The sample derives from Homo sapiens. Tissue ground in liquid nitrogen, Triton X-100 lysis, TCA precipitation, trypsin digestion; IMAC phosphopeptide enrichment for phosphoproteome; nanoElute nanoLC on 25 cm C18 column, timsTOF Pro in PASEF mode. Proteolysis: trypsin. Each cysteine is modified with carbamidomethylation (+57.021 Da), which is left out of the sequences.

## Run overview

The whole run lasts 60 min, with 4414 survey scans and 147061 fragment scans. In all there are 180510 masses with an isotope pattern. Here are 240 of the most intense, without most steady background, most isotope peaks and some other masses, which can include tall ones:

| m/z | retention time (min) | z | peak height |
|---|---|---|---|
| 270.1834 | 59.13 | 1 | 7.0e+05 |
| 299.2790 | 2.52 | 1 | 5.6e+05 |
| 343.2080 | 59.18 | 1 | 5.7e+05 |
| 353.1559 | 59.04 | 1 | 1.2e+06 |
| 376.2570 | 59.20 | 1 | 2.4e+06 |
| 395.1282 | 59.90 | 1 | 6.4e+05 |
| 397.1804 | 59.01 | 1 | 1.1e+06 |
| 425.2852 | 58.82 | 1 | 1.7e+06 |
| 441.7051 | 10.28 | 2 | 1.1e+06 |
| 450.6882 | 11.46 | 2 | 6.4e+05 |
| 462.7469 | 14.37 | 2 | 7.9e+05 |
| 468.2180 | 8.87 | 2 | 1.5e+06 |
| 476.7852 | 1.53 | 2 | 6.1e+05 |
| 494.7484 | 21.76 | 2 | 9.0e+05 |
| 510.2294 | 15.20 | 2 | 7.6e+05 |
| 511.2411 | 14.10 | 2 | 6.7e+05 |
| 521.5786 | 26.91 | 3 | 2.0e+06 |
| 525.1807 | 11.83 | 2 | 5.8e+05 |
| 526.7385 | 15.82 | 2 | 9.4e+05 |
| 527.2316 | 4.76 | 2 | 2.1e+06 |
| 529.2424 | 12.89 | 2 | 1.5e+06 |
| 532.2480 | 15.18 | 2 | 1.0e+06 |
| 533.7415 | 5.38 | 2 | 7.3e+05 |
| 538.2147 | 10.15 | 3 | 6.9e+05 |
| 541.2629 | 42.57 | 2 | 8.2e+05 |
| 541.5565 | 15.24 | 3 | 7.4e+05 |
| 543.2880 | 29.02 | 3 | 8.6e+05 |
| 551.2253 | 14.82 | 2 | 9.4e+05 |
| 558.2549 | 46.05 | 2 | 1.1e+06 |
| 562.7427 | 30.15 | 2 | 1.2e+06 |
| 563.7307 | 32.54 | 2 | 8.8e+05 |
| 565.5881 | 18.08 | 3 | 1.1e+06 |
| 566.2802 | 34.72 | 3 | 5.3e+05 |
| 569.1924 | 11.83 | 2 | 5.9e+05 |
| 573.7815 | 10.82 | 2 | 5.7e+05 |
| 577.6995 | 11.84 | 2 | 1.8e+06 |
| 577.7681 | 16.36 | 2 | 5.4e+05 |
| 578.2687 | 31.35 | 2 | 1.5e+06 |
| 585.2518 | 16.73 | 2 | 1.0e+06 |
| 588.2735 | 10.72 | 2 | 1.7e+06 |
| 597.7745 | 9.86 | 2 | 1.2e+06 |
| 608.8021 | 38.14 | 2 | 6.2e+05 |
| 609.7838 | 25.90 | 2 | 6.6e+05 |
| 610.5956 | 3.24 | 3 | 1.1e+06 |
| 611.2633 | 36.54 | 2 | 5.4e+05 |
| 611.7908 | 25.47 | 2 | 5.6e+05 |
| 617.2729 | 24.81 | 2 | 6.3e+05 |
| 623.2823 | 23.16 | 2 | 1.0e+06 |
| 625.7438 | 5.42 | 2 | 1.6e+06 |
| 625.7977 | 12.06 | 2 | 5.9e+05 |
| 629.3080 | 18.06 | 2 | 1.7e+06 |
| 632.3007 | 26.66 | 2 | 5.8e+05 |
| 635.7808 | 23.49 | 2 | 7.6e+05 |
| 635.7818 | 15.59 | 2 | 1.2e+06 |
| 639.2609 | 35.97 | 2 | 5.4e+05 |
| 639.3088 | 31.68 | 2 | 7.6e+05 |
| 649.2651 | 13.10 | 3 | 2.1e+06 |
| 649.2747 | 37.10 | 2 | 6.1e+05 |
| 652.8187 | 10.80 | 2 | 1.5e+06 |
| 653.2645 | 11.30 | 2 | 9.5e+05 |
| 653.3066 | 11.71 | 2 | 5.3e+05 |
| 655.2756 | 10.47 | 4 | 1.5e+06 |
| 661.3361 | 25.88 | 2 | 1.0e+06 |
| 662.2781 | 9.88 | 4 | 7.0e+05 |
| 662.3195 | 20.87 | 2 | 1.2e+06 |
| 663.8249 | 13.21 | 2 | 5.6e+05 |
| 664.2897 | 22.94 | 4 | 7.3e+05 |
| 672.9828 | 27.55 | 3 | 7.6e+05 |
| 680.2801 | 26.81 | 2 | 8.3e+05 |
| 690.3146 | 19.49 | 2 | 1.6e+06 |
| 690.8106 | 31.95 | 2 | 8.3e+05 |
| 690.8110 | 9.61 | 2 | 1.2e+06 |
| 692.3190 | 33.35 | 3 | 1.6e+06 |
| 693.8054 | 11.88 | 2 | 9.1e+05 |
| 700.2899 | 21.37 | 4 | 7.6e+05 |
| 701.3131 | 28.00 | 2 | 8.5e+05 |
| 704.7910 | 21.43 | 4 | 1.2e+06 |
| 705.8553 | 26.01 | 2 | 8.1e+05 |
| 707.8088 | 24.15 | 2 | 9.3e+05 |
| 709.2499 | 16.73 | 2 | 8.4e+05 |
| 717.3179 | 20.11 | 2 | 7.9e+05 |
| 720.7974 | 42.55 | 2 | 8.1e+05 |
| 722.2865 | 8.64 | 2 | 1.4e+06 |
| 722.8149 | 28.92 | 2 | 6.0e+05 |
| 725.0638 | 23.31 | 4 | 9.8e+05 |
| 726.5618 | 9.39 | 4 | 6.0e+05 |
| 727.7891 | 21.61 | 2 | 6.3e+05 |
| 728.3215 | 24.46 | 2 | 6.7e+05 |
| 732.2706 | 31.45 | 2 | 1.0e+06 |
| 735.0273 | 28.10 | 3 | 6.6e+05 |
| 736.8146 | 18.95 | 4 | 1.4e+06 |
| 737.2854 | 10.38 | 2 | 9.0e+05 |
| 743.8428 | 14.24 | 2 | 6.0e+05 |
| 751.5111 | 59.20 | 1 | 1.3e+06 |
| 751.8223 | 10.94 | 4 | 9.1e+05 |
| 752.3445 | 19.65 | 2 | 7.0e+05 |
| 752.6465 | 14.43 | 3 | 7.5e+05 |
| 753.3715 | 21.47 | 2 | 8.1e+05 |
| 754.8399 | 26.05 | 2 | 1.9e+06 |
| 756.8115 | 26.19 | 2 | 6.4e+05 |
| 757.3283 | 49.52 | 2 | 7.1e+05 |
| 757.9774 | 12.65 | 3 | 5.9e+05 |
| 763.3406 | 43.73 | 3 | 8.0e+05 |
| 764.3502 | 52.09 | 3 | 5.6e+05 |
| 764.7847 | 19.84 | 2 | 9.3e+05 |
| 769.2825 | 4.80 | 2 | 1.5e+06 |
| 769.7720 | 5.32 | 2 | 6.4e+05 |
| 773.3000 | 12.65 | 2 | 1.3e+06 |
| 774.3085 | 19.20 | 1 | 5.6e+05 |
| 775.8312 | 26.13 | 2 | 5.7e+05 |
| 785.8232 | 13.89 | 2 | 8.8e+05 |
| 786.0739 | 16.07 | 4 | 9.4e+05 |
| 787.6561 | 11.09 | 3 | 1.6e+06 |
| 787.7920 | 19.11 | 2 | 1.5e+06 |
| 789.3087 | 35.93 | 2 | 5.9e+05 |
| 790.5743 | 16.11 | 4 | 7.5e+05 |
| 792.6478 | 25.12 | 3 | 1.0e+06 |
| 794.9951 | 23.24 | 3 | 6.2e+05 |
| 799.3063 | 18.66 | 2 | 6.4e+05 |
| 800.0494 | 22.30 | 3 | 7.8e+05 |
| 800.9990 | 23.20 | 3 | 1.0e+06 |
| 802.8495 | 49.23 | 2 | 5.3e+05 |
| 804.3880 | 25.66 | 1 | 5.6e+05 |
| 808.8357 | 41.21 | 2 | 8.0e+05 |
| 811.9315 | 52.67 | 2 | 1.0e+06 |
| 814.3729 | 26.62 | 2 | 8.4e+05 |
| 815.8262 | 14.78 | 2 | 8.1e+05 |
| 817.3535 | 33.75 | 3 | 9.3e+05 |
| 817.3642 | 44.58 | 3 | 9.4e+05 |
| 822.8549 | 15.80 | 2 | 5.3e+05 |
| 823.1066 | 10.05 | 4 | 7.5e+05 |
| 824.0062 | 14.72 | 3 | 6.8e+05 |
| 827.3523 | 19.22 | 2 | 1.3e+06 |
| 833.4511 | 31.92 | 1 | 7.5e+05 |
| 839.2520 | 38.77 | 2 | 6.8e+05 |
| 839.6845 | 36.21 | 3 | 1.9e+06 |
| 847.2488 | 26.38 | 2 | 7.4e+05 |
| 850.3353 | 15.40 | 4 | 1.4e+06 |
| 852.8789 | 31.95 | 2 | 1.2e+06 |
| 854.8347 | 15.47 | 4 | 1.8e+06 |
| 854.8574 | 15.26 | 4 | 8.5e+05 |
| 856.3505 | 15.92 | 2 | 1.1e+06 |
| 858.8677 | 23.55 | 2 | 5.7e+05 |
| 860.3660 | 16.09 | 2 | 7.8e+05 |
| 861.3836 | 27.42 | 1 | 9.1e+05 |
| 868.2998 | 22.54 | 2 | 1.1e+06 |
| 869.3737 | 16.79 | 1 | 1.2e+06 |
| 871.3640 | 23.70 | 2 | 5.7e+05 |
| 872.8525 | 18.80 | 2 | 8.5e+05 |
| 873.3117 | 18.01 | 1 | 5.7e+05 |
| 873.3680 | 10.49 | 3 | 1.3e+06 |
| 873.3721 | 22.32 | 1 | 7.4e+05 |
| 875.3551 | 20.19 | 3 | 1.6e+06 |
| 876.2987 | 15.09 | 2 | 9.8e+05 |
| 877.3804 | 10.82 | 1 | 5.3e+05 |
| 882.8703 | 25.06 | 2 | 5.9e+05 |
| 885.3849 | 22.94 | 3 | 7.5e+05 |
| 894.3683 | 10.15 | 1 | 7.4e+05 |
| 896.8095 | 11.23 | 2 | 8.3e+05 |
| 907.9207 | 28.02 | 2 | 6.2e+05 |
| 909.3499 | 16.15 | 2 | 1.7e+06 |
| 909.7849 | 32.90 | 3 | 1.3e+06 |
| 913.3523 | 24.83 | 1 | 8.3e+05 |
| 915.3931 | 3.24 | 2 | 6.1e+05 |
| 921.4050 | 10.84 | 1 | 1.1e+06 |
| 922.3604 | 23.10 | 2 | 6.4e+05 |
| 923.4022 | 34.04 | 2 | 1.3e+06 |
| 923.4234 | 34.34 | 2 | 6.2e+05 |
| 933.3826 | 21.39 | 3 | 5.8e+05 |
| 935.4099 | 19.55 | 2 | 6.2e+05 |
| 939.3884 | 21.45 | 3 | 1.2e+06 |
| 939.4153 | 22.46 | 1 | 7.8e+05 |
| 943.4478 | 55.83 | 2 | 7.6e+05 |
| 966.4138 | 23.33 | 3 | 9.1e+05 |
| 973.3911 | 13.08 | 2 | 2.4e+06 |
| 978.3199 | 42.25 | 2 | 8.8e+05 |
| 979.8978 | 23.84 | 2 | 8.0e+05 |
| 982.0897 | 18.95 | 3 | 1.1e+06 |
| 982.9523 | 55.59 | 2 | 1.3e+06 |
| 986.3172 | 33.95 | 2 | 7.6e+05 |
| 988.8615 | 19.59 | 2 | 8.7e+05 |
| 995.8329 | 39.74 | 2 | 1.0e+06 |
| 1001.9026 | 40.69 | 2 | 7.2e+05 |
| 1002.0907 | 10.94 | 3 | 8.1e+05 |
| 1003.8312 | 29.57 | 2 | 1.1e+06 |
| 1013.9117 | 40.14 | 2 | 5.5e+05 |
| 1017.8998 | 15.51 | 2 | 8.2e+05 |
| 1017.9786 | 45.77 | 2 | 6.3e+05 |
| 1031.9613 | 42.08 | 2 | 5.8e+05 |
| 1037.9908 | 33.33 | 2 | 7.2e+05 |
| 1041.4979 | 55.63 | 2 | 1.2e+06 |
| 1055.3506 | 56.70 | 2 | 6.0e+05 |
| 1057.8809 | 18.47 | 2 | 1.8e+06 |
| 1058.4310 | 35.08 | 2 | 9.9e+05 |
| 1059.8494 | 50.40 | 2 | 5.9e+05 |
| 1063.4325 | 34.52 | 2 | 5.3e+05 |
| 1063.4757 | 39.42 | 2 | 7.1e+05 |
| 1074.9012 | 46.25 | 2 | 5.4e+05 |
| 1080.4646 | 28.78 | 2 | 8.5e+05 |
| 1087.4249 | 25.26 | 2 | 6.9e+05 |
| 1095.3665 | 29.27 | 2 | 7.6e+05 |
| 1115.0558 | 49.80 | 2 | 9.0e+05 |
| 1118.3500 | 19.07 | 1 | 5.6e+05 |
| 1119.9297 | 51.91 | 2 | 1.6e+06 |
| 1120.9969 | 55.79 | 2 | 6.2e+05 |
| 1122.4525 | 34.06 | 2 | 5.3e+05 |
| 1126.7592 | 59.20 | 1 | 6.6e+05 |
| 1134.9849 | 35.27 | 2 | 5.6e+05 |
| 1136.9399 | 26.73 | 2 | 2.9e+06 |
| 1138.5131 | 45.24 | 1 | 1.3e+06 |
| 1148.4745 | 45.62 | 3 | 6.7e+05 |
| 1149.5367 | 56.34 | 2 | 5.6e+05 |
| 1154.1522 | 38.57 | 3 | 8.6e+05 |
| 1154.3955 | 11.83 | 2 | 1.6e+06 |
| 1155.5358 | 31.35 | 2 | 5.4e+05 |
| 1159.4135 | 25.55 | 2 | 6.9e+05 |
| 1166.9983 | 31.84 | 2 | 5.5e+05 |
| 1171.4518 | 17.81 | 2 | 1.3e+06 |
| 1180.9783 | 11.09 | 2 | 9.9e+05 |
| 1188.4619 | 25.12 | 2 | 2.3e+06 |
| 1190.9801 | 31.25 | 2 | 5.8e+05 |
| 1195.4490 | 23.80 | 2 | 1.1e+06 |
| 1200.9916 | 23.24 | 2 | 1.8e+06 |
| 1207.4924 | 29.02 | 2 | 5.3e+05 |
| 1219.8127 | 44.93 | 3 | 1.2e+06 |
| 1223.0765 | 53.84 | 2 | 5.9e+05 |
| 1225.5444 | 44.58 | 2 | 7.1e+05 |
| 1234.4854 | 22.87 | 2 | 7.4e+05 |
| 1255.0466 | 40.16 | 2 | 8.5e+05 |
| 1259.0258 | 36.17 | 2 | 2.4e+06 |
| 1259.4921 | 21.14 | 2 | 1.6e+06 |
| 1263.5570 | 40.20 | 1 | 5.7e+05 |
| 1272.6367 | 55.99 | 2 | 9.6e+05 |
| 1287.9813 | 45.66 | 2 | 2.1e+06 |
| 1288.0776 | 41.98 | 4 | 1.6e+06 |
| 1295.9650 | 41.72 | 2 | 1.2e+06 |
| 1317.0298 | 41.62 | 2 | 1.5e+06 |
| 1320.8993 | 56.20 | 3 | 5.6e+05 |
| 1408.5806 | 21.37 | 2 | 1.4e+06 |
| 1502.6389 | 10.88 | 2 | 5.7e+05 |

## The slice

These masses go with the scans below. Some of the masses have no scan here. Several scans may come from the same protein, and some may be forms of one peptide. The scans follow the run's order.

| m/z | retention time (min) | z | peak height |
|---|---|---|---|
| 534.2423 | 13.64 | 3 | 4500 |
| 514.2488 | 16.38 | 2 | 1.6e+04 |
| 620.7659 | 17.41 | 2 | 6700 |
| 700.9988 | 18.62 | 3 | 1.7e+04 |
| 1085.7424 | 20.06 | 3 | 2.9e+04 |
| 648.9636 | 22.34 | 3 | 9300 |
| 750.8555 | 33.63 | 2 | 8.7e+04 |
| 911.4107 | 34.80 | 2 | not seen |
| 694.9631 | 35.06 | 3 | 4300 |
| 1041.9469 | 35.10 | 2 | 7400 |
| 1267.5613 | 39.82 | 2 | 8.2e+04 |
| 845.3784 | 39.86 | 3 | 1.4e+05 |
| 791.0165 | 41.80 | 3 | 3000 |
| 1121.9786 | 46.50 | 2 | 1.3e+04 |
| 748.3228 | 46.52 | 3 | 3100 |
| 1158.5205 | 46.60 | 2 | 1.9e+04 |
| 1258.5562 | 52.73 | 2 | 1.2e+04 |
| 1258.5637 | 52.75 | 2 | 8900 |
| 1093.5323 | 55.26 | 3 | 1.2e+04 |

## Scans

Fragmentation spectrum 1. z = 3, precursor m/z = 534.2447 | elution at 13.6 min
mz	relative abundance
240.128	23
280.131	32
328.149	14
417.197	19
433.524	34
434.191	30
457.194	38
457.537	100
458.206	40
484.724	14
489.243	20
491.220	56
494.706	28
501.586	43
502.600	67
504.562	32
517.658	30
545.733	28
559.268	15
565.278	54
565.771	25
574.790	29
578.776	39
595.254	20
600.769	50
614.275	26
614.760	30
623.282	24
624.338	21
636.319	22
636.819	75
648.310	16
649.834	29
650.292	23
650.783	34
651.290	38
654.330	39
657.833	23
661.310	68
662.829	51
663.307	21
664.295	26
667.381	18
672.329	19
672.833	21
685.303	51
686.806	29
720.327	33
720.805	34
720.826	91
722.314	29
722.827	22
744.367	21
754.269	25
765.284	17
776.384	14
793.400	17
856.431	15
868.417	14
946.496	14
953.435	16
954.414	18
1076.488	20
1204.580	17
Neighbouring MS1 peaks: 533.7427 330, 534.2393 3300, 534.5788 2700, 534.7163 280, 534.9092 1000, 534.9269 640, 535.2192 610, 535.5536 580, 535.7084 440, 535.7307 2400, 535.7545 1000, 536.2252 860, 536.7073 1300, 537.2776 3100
Assignment: RTS[Phospho]LGTEQHHAAAAA [0.45]; alternatively RTSLGT[Phospho]EQHHAAAAA [0.40]; alternatively RT[Phospho]SLGTEQHHAAAAA [0.10]
From: Prostaglandin E2 receptor EP4 subtype (PTGER4, P35408)
Ions assigned under the best match:
501.586	parent-H3PO4³⁺
545.733	b9²⁺
565.278	b10-H3PO4²⁺
595.254	b5
614.275	b10²⁺
636.319	b12-H3PO4²⁺
648.310	y7
685.303	b12²⁺
720.826	b13²⁺
722.827	y14²⁺
776.384	y8

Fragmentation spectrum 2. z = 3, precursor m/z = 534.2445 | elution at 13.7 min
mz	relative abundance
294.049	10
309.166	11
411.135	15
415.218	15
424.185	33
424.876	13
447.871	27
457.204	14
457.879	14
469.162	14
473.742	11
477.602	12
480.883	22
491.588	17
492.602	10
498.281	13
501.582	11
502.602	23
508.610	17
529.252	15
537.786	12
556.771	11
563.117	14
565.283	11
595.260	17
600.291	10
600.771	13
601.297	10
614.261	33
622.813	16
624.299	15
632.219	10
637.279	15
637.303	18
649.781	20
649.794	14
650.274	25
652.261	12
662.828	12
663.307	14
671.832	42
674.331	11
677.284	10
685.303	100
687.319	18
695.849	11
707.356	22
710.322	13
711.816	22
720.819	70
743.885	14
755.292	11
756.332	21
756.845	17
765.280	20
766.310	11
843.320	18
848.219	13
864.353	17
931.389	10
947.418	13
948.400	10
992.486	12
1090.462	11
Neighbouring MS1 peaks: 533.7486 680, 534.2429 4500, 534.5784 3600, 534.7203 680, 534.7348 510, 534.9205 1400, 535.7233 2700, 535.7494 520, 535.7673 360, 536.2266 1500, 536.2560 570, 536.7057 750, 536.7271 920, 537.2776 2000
Assignment: RTS[Phospho]LGTEQHHAAAAA [0.60]; alternatively RT[Phospho]SLGTEQHHAAAAA [0.20]; alternatively RTSLGT[Phospho]EQHHAAAAA [0.15]
From: Prostaglandin E2 receptor EP4 subtype (PTGER4, P35408)
Ions assigned under the best match:
501.582	parent-H3PO4³⁺
565.283	b10-H3PO4²⁺
595.260	b5
614.261	b10²⁺
649.781	b11²⁺
671.832	b13-H3PO4²⁺
685.303	b12²⁺
707.356	b14-H3PO4²⁺
711.816	b13-H2O²⁺
720.819	b13²⁺
756.332	b14²⁺
992.486	b9-H3PO4
1090.462	b9

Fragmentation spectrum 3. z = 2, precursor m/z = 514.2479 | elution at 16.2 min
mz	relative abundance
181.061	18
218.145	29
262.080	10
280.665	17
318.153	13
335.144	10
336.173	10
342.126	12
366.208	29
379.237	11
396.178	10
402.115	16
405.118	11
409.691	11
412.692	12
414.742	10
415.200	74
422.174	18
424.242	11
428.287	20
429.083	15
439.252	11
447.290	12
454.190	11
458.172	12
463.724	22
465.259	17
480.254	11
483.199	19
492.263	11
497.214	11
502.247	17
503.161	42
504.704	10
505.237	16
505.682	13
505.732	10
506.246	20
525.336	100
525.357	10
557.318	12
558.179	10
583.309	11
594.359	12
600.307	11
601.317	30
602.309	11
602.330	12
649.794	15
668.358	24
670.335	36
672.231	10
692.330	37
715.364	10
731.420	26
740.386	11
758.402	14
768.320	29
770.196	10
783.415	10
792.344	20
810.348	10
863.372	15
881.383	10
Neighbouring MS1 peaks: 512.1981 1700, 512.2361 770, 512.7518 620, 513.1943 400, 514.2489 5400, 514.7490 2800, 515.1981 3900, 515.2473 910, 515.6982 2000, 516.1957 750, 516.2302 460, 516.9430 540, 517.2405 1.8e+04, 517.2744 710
Assignment: TPHS[Phospho]PPLAK [0.99]
From: Tensin-4 (TNS4, Q8IZW8)
Ions assigned:
218.145	y2
318.153	b3-H2O
366.208	y7-H3PO4²⁺
402.115	int. PHS[Phospho]
414.742	y8-H3PO4²⁺
415.200	y7²⁺
428.287	y4
463.724	y8²⁺
465.259	parent-H3PO4²⁺
503.161	b4
505.237	parent-H2O²⁺
505.732	parent-NH3²⁺
525.336	y5
594.359	y6-H3PO4
692.330	y6
731.420	y7-H3PO4
783.415	b8-H3PO4
792.344	b7-H2O
810.348	b7
863.372	b8-H2O
881.383	b8

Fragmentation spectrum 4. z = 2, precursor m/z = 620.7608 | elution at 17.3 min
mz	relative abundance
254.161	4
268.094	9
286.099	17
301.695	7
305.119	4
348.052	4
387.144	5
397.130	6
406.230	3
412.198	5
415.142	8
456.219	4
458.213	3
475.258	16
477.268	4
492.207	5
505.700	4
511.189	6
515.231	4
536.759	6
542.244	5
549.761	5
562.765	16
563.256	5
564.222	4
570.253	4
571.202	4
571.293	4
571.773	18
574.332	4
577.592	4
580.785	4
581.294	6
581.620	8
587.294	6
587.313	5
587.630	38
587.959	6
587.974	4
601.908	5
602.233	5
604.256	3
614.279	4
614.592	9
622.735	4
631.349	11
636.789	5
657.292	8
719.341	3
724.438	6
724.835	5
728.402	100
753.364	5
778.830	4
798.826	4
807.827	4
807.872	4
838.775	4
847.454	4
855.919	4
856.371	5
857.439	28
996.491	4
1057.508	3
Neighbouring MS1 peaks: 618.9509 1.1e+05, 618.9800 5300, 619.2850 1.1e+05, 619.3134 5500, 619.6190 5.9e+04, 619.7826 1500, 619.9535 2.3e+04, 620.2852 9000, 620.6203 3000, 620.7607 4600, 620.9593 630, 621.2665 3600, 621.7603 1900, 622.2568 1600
Assignment: S[Phospho]SEEPGVATQR [0.60]; alternatively SS[Phospho]EEPGVATQR [0.40]
From: Pleckstrin homology-like domain family B member 1 (PHLDB1, Q86UU1)
Ions assigned under the best match:
286.099	b3-H3PO4
415.142	b4-H3PO4
475.258	y4
571.773	parent-H3PO4²⁺
574.332	y5
631.349	y6
728.402	y7
857.439	y8

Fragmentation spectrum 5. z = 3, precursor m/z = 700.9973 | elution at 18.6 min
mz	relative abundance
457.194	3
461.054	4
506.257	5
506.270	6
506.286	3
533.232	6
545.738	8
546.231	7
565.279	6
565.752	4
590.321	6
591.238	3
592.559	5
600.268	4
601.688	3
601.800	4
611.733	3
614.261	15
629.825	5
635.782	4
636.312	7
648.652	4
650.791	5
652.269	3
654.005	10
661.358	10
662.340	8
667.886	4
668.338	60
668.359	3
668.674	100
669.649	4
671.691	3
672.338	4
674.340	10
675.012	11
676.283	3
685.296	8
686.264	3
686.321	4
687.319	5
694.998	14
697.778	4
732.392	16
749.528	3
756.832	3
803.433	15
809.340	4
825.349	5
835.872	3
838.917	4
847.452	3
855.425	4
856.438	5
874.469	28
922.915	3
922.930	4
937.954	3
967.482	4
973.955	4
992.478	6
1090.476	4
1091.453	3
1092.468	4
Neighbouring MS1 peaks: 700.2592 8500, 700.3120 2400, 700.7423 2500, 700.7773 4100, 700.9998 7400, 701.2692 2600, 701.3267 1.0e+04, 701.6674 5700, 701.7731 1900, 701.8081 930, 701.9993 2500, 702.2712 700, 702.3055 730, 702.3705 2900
Assignment: RTS[Phospho]LGTEQHHAAAAASVASR [0.65]; alternatively RT[Phospho]SLGTEQHHAAAAASVASR [0.15]; alternatively RTSLGT[Phospho]EQHHAAAAASVASR [0.05]
From: Prostaglandin E2 receptor EP4 subtype (PTGER4, P35408)
Ions assigned under the best match:
506.270	y11²⁺
545.738	b9²⁺
565.279	b10-H3PO4²⁺
590.321	y6
614.261	b10²⁺
629.825	y13-H2O²⁺
636.312	b12-H3PO4²⁺
661.358	y7
668.338	parent-H3PO4³⁺
668.674	parent-H3PO4³⁺+i
676.283	b12-H2O²⁺
685.296	b12²⁺
694.998	parent-H2O³⁺
732.392	y8
803.433	y9
825.349	b7
838.917	y17²⁺
855.425	b8-H3PO4
874.469	y10
992.478	b9-H3PO4
1090.476	b9

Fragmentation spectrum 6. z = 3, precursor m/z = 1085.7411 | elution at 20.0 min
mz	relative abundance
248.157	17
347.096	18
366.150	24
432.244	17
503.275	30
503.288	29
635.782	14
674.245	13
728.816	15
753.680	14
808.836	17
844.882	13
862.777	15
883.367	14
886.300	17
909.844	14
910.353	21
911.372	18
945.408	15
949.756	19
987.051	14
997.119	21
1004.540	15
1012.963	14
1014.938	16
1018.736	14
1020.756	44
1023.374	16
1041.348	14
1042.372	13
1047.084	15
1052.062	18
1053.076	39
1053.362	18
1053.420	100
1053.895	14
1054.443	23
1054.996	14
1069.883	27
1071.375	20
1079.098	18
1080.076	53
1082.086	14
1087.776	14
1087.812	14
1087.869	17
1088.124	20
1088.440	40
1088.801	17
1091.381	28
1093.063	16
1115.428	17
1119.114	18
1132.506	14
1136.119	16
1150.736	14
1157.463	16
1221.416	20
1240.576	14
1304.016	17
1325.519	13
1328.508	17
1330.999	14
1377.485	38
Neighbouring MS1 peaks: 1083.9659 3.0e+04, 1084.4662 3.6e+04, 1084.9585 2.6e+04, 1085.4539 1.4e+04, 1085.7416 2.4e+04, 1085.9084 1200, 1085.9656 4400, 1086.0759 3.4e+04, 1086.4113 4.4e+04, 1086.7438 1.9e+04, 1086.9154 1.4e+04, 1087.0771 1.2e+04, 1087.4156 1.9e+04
Assignment: SDEENLKEECS[Phospho]STES[Phospho]TQQEHEDAPSTK [0.10]; alternatively SDEENLKEECSS[Phospho]TES[Phospho]TQQEHEDAPSTK [0.05]; alternatively SDEENLKEECSSTES[Phospho]T[Phospho]QQEHEDAPSTK [0.05]; alternatively S[Phospho]DEENLKEECSSTES[Phospho]TQQEHEDAPSTK [0.05]
From: Pleckstrin homology-like domain family B member 1 (PHLDB1, Q86UU1), if the peptide is right
Ions assigned under the best match:
248.157	y2
432.244	y4
503.288	y5
945.408	b8
1053.076	parent-H3PO4³⁺
1080.076	parent-NH3³⁺
1091.381	y18²⁺

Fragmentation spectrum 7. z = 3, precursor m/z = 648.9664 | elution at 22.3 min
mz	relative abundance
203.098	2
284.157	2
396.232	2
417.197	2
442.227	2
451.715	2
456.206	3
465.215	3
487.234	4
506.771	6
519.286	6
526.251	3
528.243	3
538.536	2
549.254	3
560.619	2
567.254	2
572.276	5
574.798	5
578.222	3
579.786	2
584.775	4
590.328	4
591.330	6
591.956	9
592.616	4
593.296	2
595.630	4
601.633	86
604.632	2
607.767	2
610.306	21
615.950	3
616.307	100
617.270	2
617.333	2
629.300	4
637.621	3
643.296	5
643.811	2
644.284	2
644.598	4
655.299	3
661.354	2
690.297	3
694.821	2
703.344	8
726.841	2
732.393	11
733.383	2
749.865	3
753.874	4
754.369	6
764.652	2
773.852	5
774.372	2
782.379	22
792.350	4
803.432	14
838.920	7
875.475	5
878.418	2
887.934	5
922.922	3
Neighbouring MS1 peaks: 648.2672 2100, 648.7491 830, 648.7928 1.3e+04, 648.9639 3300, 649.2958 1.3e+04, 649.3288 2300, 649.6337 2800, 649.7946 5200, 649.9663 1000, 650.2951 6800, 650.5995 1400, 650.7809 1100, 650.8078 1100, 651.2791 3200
Assignment: TS[Phospho]LGTEQHHAAAAASVASR [0.55]; alternatively T[Phospho]SLGTEQHHAAAAASVASR [0.45]
From: Prostaglandin E2 receptor EP4 subtype (PTGER4, P35408)
Ions assigned under the best match:
284.157	b3-H3PO4
417.197	int. HHAA
442.227	b5-H3PO4
487.234	b9-H3PO4²⁺
519.286	y5
574.798	y12²⁺
590.328	y6
616.307	parent-H3PO4³⁺
629.300	b13-H3PO4²⁺
643.296	parent-NH3³⁺
661.354	y7
694.821	y14-NH3²⁺
703.344	y14²⁺
732.393	y8
753.874	y15²⁺
754.369	y15²⁺+i
773.852	y16-NH3²⁺
782.379	y16²⁺
803.432	y9
838.920	y17²⁺

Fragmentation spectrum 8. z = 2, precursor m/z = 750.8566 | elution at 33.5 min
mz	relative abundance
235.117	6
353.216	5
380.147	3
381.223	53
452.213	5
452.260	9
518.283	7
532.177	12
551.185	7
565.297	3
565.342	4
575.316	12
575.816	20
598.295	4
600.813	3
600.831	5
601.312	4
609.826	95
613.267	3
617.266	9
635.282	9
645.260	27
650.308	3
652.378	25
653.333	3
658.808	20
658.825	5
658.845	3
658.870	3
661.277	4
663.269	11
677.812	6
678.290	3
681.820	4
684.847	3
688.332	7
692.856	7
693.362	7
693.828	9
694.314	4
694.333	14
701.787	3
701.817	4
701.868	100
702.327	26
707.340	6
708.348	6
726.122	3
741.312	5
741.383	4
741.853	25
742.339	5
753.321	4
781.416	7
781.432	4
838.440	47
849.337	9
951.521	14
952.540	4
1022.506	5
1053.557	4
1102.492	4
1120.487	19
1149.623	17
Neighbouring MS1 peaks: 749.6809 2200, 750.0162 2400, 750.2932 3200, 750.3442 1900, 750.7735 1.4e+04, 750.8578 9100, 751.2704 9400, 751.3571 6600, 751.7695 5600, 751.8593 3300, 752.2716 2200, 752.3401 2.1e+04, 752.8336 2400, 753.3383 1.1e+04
Assignment: SPS[Phospho]PTLGESLAPHK [0.99]
From: Pleckstrin homology-like domain family B member 1 (PHLDB1, Q86UU1)
Ions assigned:
235.117	int. PH
381.223	y3
452.213	b5-H3PO4
452.260	y4
532.177	b5-H2O
565.297	b6-H3PO4
565.342	y5
575.316	y11²⁺
609.826	y12-H3PO4²⁺
635.282	a6
645.260	b6-H2O
652.378	y6
658.808	y12²⁺
663.269	b6
701.868	parent-H3PO4²⁺
707.340	y13²⁺
741.853	parent-H2O²⁺
742.339	parent-NH3²⁺
781.416	y7
838.440	y8
849.337	b8
951.521	y9
1022.506	b11-H3PO4
1120.487	b11
1149.623	y11

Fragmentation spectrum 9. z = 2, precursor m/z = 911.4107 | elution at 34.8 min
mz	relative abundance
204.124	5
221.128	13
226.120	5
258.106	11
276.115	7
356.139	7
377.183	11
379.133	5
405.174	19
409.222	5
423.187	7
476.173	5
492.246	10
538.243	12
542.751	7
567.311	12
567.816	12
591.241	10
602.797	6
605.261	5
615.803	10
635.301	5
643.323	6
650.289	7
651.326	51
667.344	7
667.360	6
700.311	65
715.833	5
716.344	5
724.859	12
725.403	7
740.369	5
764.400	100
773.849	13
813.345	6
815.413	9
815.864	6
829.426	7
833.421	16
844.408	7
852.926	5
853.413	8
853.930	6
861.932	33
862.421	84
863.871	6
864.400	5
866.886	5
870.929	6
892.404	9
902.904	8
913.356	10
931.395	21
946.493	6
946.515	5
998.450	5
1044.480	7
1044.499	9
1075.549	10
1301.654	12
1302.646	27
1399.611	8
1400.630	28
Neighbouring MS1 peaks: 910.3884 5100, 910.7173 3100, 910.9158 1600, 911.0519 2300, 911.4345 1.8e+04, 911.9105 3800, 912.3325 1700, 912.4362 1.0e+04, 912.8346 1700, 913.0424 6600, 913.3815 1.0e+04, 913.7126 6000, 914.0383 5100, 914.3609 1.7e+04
Assignment: SSTFPEELS[Phospho]PPSHQAK [0.99]
From: Nuclear mitotic apparatus protein 1 (NUMA1, Q14980)
Ions assigned:
258.106	b3-H2O
276.115	b3
405.174	b4-H2O
423.187	b4
602.797	y11-H3PO4²⁺
651.326	y12-H3PO4²⁺
667.360	y6
700.311	y12²⁺
724.859	y13-H3PO4²⁺
764.400	y7
773.849	y13²⁺
815.864	y14-NH3²⁺
833.421	y8-H3PO4
862.421	parent-H3PO4²⁺
902.904	parent-NH3²⁺
931.395	y8
946.515	y9-H3PO4
1044.480	y9
1075.549	y10-H3PO4
1301.654	y12-H3PO4
1399.611	y12

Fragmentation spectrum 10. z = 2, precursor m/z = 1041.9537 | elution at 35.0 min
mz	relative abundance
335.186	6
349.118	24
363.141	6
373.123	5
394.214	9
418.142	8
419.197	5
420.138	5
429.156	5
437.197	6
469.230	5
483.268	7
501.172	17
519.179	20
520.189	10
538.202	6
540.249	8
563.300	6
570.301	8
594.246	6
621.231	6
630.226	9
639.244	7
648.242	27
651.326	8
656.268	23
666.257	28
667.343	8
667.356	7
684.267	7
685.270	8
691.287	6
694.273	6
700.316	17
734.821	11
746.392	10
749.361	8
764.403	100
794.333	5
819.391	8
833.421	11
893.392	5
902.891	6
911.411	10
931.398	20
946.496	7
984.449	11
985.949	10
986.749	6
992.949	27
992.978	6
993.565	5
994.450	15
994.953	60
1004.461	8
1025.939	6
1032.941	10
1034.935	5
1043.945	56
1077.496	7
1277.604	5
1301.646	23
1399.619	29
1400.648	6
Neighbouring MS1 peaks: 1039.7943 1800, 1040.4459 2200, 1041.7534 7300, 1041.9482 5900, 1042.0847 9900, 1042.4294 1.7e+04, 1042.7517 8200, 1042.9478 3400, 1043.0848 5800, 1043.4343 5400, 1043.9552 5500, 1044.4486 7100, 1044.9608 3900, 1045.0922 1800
Compared with scan 9, this peptide measures about 261.09 Da heavier. The peaks in common include that scan's y6, y7, y8, y12 and y12²⁺. Moved by the same mass: scan 9's b4 to 684.267 (b6 here).
Assignment: TCSSTFPEELS[Phospho]PPSHQAK [0.99]
From: Nuclear mitotic apparatus protein 1 (NUMA1, Q14980)
Ions assigned:
349.118	b3
418.142	b4-H2O
469.230	int. PEEL
483.268	y4
519.179	b5-H2O
570.301	y5
651.326	y12-H3PO4²⁺
656.268	a6
666.257	b6-H2O
667.356	y6
684.267	b6
700.316	y12²⁺
746.392	y7-H2O
764.403	y7
833.421	y8-H3PO4
902.891	y16-NH3²⁺
911.411	y16²⁺
931.398	y8
992.949	parent-H3PO4²⁺
1032.941	parent-H2O²⁺
1301.646	y12-H3PO4
1399.619	y12

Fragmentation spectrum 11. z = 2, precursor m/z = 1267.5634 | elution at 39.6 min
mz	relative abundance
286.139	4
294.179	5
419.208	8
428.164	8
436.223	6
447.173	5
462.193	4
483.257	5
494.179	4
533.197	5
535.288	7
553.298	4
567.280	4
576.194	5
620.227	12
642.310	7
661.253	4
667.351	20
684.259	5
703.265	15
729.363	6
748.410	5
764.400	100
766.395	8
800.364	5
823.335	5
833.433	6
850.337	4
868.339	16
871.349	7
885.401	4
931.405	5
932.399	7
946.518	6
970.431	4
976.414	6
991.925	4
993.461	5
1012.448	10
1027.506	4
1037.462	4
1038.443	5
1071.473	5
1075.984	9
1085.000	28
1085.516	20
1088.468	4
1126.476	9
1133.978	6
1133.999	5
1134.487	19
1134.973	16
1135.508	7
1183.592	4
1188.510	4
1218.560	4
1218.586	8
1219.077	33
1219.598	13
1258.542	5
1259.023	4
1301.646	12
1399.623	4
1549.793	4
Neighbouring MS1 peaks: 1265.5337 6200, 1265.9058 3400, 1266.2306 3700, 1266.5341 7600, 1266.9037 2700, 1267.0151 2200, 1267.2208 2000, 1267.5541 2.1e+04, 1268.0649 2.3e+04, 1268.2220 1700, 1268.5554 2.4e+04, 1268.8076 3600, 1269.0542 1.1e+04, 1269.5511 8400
Against scan 10, this peptide measures about 451.22 Da heavier. Shared peaks include that scan's y6, y7, y8 and y12. Moved by the same mass: scan 10's b6 to 1135.508 (b11 here).
Assignment: APVPSTCSSTFPEELS[Phospho]PPSHQAK [0.90]
From: Nuclear mitotic apparatus protein 1 (NUMA1, Q14980)
Ions assigned:
286.139	int. PST
294.179	int. PVP
535.288	b6-H2O
553.298	b6
667.351	y6
764.400	y7
800.364	b8
833.433	y8-H3PO4
931.405	y8
946.518	y9-H3PO4
970.431	b10-H2O
1085.000	y20-H3PO4²⁺
1133.978	y20²⁺
1135.508	b11
1218.586	parent-H3PO4²⁺
1301.646	y12-H3PO4
1399.623	y12

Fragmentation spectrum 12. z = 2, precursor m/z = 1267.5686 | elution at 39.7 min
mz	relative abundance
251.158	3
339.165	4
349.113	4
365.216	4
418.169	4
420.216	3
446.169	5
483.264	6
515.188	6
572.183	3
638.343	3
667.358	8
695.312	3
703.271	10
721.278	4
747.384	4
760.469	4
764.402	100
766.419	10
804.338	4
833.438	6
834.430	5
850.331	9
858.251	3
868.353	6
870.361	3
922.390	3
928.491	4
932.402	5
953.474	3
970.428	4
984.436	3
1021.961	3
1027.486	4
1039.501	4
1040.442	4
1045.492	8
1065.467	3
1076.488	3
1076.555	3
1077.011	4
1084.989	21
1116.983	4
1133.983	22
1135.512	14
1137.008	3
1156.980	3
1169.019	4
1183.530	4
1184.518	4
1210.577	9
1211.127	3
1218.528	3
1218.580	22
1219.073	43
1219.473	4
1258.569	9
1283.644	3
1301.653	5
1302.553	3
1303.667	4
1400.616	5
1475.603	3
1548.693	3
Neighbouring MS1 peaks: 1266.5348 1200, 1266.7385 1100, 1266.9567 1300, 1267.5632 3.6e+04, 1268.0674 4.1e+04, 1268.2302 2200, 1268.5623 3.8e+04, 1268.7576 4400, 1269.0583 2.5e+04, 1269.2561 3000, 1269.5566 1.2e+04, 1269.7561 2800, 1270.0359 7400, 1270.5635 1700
Same precursor as scan 11 and at about the same time. The peaks in common include that scan's b11, y6, y7 and y20²⁺.
Assignment: APVPSTCSSTFPEELS[Phospho]PPSHQAK [0.90]
From: Nuclear mitotic apparatus protein 1 (NUMA1, Q14980)
Ions assigned:
365.216	b4
446.169	int. PSTC
483.264	y4
667.358	y6
695.312	b7-H2O
747.384	y7-NH3
764.402	y7
833.438	y8-H3PO4
970.428	b10-H2O
1084.989	y20-H3PO4²⁺
1133.983	y20²⁺
1135.512	b11
1183.530	y21²⁺
1218.580	parent-H3PO4²⁺
1219.073	parent-H3PO4²⁺+i
1258.569	parent-H2O²⁺
1301.653	y12-H3PO4
1302.553	y11

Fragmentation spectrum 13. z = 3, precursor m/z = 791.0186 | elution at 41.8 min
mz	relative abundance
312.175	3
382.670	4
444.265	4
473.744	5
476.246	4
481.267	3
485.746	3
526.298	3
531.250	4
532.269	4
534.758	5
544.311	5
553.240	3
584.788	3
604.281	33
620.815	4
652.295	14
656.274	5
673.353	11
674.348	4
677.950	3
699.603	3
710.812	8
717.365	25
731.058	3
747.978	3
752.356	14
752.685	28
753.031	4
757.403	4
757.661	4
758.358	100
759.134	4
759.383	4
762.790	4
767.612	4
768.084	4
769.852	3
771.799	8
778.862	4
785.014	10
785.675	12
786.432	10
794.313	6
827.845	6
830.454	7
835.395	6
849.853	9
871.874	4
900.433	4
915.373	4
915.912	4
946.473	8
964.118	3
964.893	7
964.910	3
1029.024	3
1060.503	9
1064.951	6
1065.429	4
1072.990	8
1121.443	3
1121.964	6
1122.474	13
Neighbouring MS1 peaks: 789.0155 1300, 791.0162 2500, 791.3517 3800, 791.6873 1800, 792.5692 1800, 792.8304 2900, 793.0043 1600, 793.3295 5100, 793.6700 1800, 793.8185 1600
Assignment: KNSITEIS[Phospho]DNEDDLLEYHR [0.99]
From: Pleckstrin homology-like domain family B member 1 (PHLDB1, Q86UU1)
Ions assigned:
312.175	y2
485.746	b9-H3PO4²⁺
526.298	b5-H2O
544.311	b5
604.281	y4
652.295	y10²⁺
656.274	b11²⁺
673.353	b6
717.365	y5
758.358	parent-H3PO4³⁺
762.790	b13-NH3²⁺
778.862	b14-H3PO4²⁺
785.014	parent-H2O³⁺
786.432	b7
827.845	b14²⁺
830.454	y6
835.395	b15-H3PO4²⁺
849.853	y13²⁺
915.912	y15-H3PO4²⁺
964.893	y15²⁺
1060.503	y8
1064.951	y17²⁺
1072.990	y18-H3PO4²⁺
1121.964	y18²⁺
1122.474	y18²⁺+i

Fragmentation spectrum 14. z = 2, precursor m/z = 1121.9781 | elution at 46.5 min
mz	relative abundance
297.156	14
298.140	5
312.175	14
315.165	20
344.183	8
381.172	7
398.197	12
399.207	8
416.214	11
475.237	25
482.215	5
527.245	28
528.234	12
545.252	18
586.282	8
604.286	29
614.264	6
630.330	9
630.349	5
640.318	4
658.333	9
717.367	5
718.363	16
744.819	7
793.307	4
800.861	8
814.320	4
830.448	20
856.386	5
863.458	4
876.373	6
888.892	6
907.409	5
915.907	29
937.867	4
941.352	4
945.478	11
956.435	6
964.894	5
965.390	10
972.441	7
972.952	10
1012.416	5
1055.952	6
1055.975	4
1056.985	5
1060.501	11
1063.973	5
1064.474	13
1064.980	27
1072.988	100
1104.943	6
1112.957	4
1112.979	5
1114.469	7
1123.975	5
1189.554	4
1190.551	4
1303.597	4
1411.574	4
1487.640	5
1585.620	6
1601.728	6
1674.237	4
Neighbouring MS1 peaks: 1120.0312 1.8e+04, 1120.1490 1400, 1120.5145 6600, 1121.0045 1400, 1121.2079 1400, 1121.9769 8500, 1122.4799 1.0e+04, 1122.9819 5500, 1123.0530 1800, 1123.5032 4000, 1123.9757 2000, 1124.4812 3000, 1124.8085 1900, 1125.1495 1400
Compared with scan 13, the neutral mass is about 128.09 Da lighter. Shared peaks include that scan's y2, y4, y5, y6, y8 and y15²⁺. Moved by the same mass: that scan's b5 to 416.214 (b4 here), b6 to 545.252 (b5 here), b7 to 658.333 (b6 here).
Assignment: NSITEIS[Phospho]DNEDDLLEYHR [0.99]
From: Pleckstrin homology-like domain family B member 1 (PHLDB1, Q86UU1)
Ions assigned:
297.156	b3-H2O
298.140	b3-NH3
312.175	y2
315.165	b3
344.183	int. ITE
398.197	b4-H2O
416.214	b4
475.237	y3
527.245	b5-H2O
528.234	b5-NH3
545.252	b5
586.282	y4-H2O
604.286	y4
640.318	b6-H2O
658.333	b6
717.367	y5
793.307	y12²⁺
800.861	y13-H3PO4²⁺
830.448	y6
915.907	y15-H3PO4²⁺
945.478	y7
956.435	b9-H3PO4
964.894	y15²⁺
965.390	y15²⁺+i
972.441	y16-H3PO4²⁺
1012.416	y16-H2O²⁺
1055.952	y17-H2O²⁺
1060.501	y8
1072.988	parent-H3PO4²⁺
1112.979	parent-H2O²⁺
1189.554	y9
1190.551	y9+i
1303.597	y10
1487.640	y12-H3PO4
1585.620	y12

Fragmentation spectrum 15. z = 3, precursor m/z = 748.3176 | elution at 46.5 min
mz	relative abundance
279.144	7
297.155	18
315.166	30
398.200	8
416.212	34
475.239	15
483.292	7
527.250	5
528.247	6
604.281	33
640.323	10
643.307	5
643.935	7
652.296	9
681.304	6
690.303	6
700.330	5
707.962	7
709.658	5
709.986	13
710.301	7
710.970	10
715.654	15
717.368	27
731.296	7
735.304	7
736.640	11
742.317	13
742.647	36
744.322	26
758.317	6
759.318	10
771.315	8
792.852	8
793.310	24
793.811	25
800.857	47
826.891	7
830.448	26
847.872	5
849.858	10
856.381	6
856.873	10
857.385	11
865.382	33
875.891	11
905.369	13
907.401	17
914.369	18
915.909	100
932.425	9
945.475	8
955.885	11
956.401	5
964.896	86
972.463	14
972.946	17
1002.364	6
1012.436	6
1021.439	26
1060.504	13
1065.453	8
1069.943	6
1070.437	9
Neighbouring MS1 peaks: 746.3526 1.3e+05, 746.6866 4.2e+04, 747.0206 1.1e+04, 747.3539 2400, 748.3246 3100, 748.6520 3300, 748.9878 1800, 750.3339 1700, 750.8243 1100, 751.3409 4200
The same neutral mass as scan 14, in a different charge state and at about the same time. The peaks in common include that scan's y3, y4, y5, y6, y7, y8, y12²⁺ and y15²⁺.
Assignment: NSITEIS[Phospho]DNEDDLLEYHR [0.99]
From: Pleckstrin homology-like domain family B member 1 (PHLDB1, Q86UU1)
Ions assigned:
297.155	b3-H2O
315.166	b3
398.200	b4-H2O
416.212	b4
475.239	y3
527.250	b5-H2O
604.281	y4
640.323	b6-H2O
652.296	y10²⁺
710.301	y17³⁺
715.654	parent-H3PO4³⁺
717.368	y5
742.317	parent-H2O³⁺
742.647	parent-NH3³⁺
744.322	y12-H3PO4²⁺
793.310	y12²⁺
793.811	y12²⁺+i
800.857	y13-H3PO4²⁺
830.448	y6
849.858	y13²⁺
865.382	y14-H3PO4²⁺
905.369	y14-H2O²⁺
914.369	y14²⁺
915.909	y15-H3PO4²⁺
945.475	y7
955.885	y15-H2O²⁺
964.896	y15²⁺
1012.436	y16-H2O²⁺
1021.439	y16²⁺
1060.504	y8

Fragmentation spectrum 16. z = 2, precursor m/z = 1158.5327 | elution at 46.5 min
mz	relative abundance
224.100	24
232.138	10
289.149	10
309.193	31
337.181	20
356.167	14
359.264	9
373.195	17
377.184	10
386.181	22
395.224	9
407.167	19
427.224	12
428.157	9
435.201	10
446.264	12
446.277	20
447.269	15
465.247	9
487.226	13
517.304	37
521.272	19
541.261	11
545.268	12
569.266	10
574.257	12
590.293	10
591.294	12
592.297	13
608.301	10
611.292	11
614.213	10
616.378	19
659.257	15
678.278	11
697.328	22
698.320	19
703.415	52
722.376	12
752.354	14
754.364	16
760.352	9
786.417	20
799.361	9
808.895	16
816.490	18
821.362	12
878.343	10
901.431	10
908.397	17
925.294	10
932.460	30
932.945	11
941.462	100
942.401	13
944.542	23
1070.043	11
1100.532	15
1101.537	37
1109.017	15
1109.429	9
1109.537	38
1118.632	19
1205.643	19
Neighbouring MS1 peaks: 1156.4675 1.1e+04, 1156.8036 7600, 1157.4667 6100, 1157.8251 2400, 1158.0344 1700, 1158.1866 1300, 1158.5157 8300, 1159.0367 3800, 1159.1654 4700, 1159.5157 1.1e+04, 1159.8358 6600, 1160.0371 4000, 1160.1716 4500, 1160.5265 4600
Assignment: S[Phospho]GPLPSSSGSSSSSSQLSVATLGR [0.55]; alternatively SGPLPSSS[Phospho]GSSSSSSQLSVATLGR [0.10]; alternatively SGPLPS[Phospho]SSGSSSSSSQLSVATLGR [0.10]; alternatively SGPLPSSSGSSS[Phospho]SSSQLSVATLGR [0.05]
From: Pleckstrin homology-like domain family B member 1 (PHLDB1, Q86UU1), if the peptide is right
Ions assigned under the best match:
224.100	b3-H3PO4
232.138	y2
337.181	b4-H3PO4
446.277	y4
517.304	y5
521.272	b6-H3PO4
608.301	b7-H3PO4
616.378	y6
703.415	y7
752.354	b9-H3PO4
816.490	y8
932.460	y20-H2O²⁺
932.945	y20-NH3²⁺
941.462	y20²⁺
944.542	y9
1109.537	parent-H3PO4²⁺
1118.632	y11
1205.643	y12

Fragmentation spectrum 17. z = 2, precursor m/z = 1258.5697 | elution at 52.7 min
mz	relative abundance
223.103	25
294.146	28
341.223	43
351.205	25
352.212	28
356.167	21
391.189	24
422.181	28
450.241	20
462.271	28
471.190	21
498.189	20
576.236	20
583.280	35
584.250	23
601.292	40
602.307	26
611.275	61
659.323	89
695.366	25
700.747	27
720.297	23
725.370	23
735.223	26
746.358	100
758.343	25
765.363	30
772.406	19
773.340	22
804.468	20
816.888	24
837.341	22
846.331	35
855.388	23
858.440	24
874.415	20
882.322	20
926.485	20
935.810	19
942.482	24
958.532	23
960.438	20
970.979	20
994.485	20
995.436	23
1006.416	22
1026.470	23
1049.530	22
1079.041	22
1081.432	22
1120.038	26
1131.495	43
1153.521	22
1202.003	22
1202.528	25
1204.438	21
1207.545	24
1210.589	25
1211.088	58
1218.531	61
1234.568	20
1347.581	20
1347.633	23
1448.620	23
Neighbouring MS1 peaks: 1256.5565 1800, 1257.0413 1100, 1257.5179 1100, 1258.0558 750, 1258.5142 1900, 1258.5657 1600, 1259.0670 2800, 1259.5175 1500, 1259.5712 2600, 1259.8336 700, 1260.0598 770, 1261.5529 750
Assignment: LSPAYS[Phospho]LGSLTGASPCQSPCVQR [0.25]; alternatively LSPAYSLGS[Phospho]LTGASPCQSPCVQR [0.20]; alternatively LSPAYSLGSLT[Phospho]GASPCQSPCVQR [0.20]; alternatively LS[Phospho]PAYSLGSLTGASPCQSPCVQR [0.15]
From: Pleckstrin homology-like domain family B member 1 (PHLDB1, Q86UU1)
Ions assigned under the best match:
351.205	b4-H2O
601.292	b6-H3PO4
659.323	y5
746.358	y6
858.440	b9-H3PO4
874.415	y7
1131.495	y9
1218.531	y10

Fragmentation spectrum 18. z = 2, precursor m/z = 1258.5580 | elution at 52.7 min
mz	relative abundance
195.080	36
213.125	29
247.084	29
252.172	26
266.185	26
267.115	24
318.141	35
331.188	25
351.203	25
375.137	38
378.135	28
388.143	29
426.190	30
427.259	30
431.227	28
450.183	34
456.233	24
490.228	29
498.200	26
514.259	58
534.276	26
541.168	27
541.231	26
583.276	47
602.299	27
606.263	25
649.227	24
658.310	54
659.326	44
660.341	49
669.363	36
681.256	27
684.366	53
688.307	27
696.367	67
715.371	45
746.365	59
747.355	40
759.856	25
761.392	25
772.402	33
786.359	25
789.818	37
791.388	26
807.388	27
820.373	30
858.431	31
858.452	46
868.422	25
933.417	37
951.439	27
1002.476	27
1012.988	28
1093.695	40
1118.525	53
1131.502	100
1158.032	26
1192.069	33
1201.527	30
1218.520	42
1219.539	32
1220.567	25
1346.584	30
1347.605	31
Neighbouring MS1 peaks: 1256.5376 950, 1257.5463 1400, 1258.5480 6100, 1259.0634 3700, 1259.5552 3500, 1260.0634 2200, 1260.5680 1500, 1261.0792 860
Assignment: LS[Phospho]PAYSLGSLTGASPCQSPCVQR [0.90]
From: Pleckstrin homology-like domain family B member 1 (PHLDB1, Q86UU1)
Ions assigned:
351.203	b4-H3PO4
514.259	b5-H3PO4
659.326	y5
681.256	b6-H2O
746.365	y6
858.431	b9-H3PO4
1118.525	y21²⁺
1131.502	y9
1201.527	y10-NH3
1218.520	y10
1346.584	y12

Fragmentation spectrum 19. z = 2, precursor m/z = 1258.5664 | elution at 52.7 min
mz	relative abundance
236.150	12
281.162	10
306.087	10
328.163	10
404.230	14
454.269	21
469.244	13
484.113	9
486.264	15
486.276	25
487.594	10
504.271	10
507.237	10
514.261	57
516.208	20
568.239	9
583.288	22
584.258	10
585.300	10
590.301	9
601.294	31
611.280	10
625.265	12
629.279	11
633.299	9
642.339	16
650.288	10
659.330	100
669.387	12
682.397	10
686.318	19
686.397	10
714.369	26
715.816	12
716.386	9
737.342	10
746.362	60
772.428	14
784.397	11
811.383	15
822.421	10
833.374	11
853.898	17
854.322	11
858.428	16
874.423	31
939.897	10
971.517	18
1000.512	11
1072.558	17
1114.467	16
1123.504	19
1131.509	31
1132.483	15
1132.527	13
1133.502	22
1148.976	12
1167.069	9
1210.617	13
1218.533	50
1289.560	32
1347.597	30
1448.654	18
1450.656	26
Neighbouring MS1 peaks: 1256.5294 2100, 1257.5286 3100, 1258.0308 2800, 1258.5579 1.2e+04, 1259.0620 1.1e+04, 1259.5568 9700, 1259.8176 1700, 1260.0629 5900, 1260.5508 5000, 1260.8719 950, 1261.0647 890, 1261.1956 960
Assignment: LSPAYSLGS[Phospho]LTGASPCQSPCVQR [0.30]; alternatively LS[Phospho]PAYSLGSLTGASPCQSPCVQR [0.30]; alternatively LSPAYS[Phospho]LGSLTGASPCQSPCVQR [0.15]; alternatively LSPAYSLGSLT[Phospho]GASPCQSPCVQR [0.10]
From: Pleckstrin homology-like domain family B member 1 (PHLDB1, Q86UU1)
Ions assigned under the best match:
514.261	b5-H2O
601.294	b6-H2O
659.330	y5
715.816	y13-NH3²⁺
746.362	y6
858.428	b9-H3PO4
874.423	y7
971.517	b10-H3PO4
1072.558	b11-H3PO4
1114.467	y9-NH3
1131.509	y9
1218.533	y10
1289.560	y11

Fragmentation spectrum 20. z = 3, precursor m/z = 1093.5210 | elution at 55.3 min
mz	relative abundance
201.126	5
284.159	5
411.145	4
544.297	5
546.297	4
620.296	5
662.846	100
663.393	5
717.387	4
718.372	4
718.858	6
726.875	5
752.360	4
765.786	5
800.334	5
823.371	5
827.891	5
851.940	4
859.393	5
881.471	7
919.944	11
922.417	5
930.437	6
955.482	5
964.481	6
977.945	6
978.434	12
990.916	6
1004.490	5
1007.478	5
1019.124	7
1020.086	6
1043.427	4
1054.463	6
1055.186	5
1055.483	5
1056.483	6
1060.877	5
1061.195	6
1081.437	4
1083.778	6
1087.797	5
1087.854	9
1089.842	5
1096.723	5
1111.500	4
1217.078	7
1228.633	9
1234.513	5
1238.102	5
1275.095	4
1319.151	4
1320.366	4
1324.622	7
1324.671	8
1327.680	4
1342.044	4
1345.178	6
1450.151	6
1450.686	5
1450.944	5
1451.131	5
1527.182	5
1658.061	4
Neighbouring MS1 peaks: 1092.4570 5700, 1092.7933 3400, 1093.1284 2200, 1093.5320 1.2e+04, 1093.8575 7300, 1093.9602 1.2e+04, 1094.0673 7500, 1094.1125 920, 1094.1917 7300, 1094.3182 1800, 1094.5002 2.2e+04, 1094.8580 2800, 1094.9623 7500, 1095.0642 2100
Assignment: SLTEISTDFDRSS[Phospho]PPLQPPPVNSLTTENR [0.65]; alternatively SLTEISTDFDRS[Phospho]SPPLQPPPVNSLTTENR [0.10]; alternatively SLTEIST[Phospho]DFDRSSPPLQPPPVNSLTTENR [0.05]
From: Ubiquitin carboxyl-terminal hydrolase CYLD (CYLD, Q9NQC7)
Ions assigned under the best match:
201.126	b2
284.159	b3-H2O
544.297	b5
620.296	y5
662.846	y12²⁺
718.372	y13-NH3²⁺
726.875	y13²⁺
800.334	b14-NH3²⁺
977.945	b17²⁺
1007.478	y18²⁺
1060.877	parent-H3PO4³⁺
1087.854	parent-NH3³⁺
1319.151	y24-H3PO4²⁺
1324.622	y23²⁺
1324.671	y12

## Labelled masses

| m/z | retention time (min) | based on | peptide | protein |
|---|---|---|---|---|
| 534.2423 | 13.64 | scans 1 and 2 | RTS[Phospho]LGTEQHHAAAAA (site uncertain) | PTGER4 |
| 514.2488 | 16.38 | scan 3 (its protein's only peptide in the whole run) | TPHS[Phospho]PPLAK | TNS4 (rests on one peptide) |
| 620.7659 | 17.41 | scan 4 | S[Phospho]SEEPGVATQR (site uncertain) | PHLDB1 |
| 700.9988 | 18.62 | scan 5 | RTS[Phospho]LGTEQHHAAAAASVASR (site uncertain) | PTGER4 |
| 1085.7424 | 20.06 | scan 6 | SDEENLKEECS[Phospho]STES[Phospho]TQQEHEDAPSTK (only a guess) | PHLDB1, if the peptide is right |
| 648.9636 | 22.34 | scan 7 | TS[Phospho]LGTEQHHAAAAASVASR (site uncertain) | PTGER4 |
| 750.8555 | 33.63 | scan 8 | SPS[Phospho]PTLGESLAPHK | PHLDB1 |
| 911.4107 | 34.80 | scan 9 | SSTFPEELS[Phospho]PPSHQAK | NUMA1 |
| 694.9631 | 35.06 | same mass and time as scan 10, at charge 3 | TCSSTFPEELS[Phospho]PPSHQAK | NUMA1 |
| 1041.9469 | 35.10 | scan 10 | TCSSTFPEELS[Phospho]PPSHQAK | NUMA1 |
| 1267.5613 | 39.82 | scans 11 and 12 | APVPSTCSSTFPEELS[Phospho]PPSHQAK | NUMA1 |
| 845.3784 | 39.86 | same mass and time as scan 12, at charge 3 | APVPSTCSSTFPEELS[Phospho]PPSHQAK | NUMA1 |
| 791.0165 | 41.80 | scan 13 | KNSITEIS[Phospho]DNEDDLLEYHR | PHLDB1 |
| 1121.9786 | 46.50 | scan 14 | NSITEIS[Phospho]DNEDDLLEYHR | PHLDB1 |
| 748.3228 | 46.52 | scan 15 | NSITEIS[Phospho]DNEDDLLEYHR | PHLDB1 |
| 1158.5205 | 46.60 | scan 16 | S[Phospho]GPLPSSSGSSSSSSQLSVATLGR (uncertain) | PHLDB1, if the peptide is right |
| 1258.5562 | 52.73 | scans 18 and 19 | LS[Phospho]PAYSLGSLTGASPCQSPCVQR | PHLDB1 |
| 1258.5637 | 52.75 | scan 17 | LSPAYS[Phospho]LGSLTGASPCQSPCVQR (site uncertain) | PHLDB1 |
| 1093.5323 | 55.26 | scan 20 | SLTEISTDFDRSS[Phospho]PPLQPPPVNSLTTENR (site uncertain) | CYLD |

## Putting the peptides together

- Scans 1, 2, 5 and 7: 3 peptides of Prostaglandin E2 receptor EP4 subtype (PTGER4, P35408). These scans cover residues 220-239 of its 488 residues.
- Scans 4, 8, 13, 14, 15, 17, 18 and 19: 5 peptides of Pleckstrin homology-like domain family B member 1 (PHLDB1, Q86UU1). These scans cover residues 518-531, 538-560, 576-594 and 664-674 of its 1377 residues. Scans 6 and 16 may belong here too.
- Scans 9, 10, 11 and 12: 3 peptides of Nuclear mitotic apparatus protein 1 (NUMA1, Q14980). These scans cover residues 154-176 of its 2115 residues.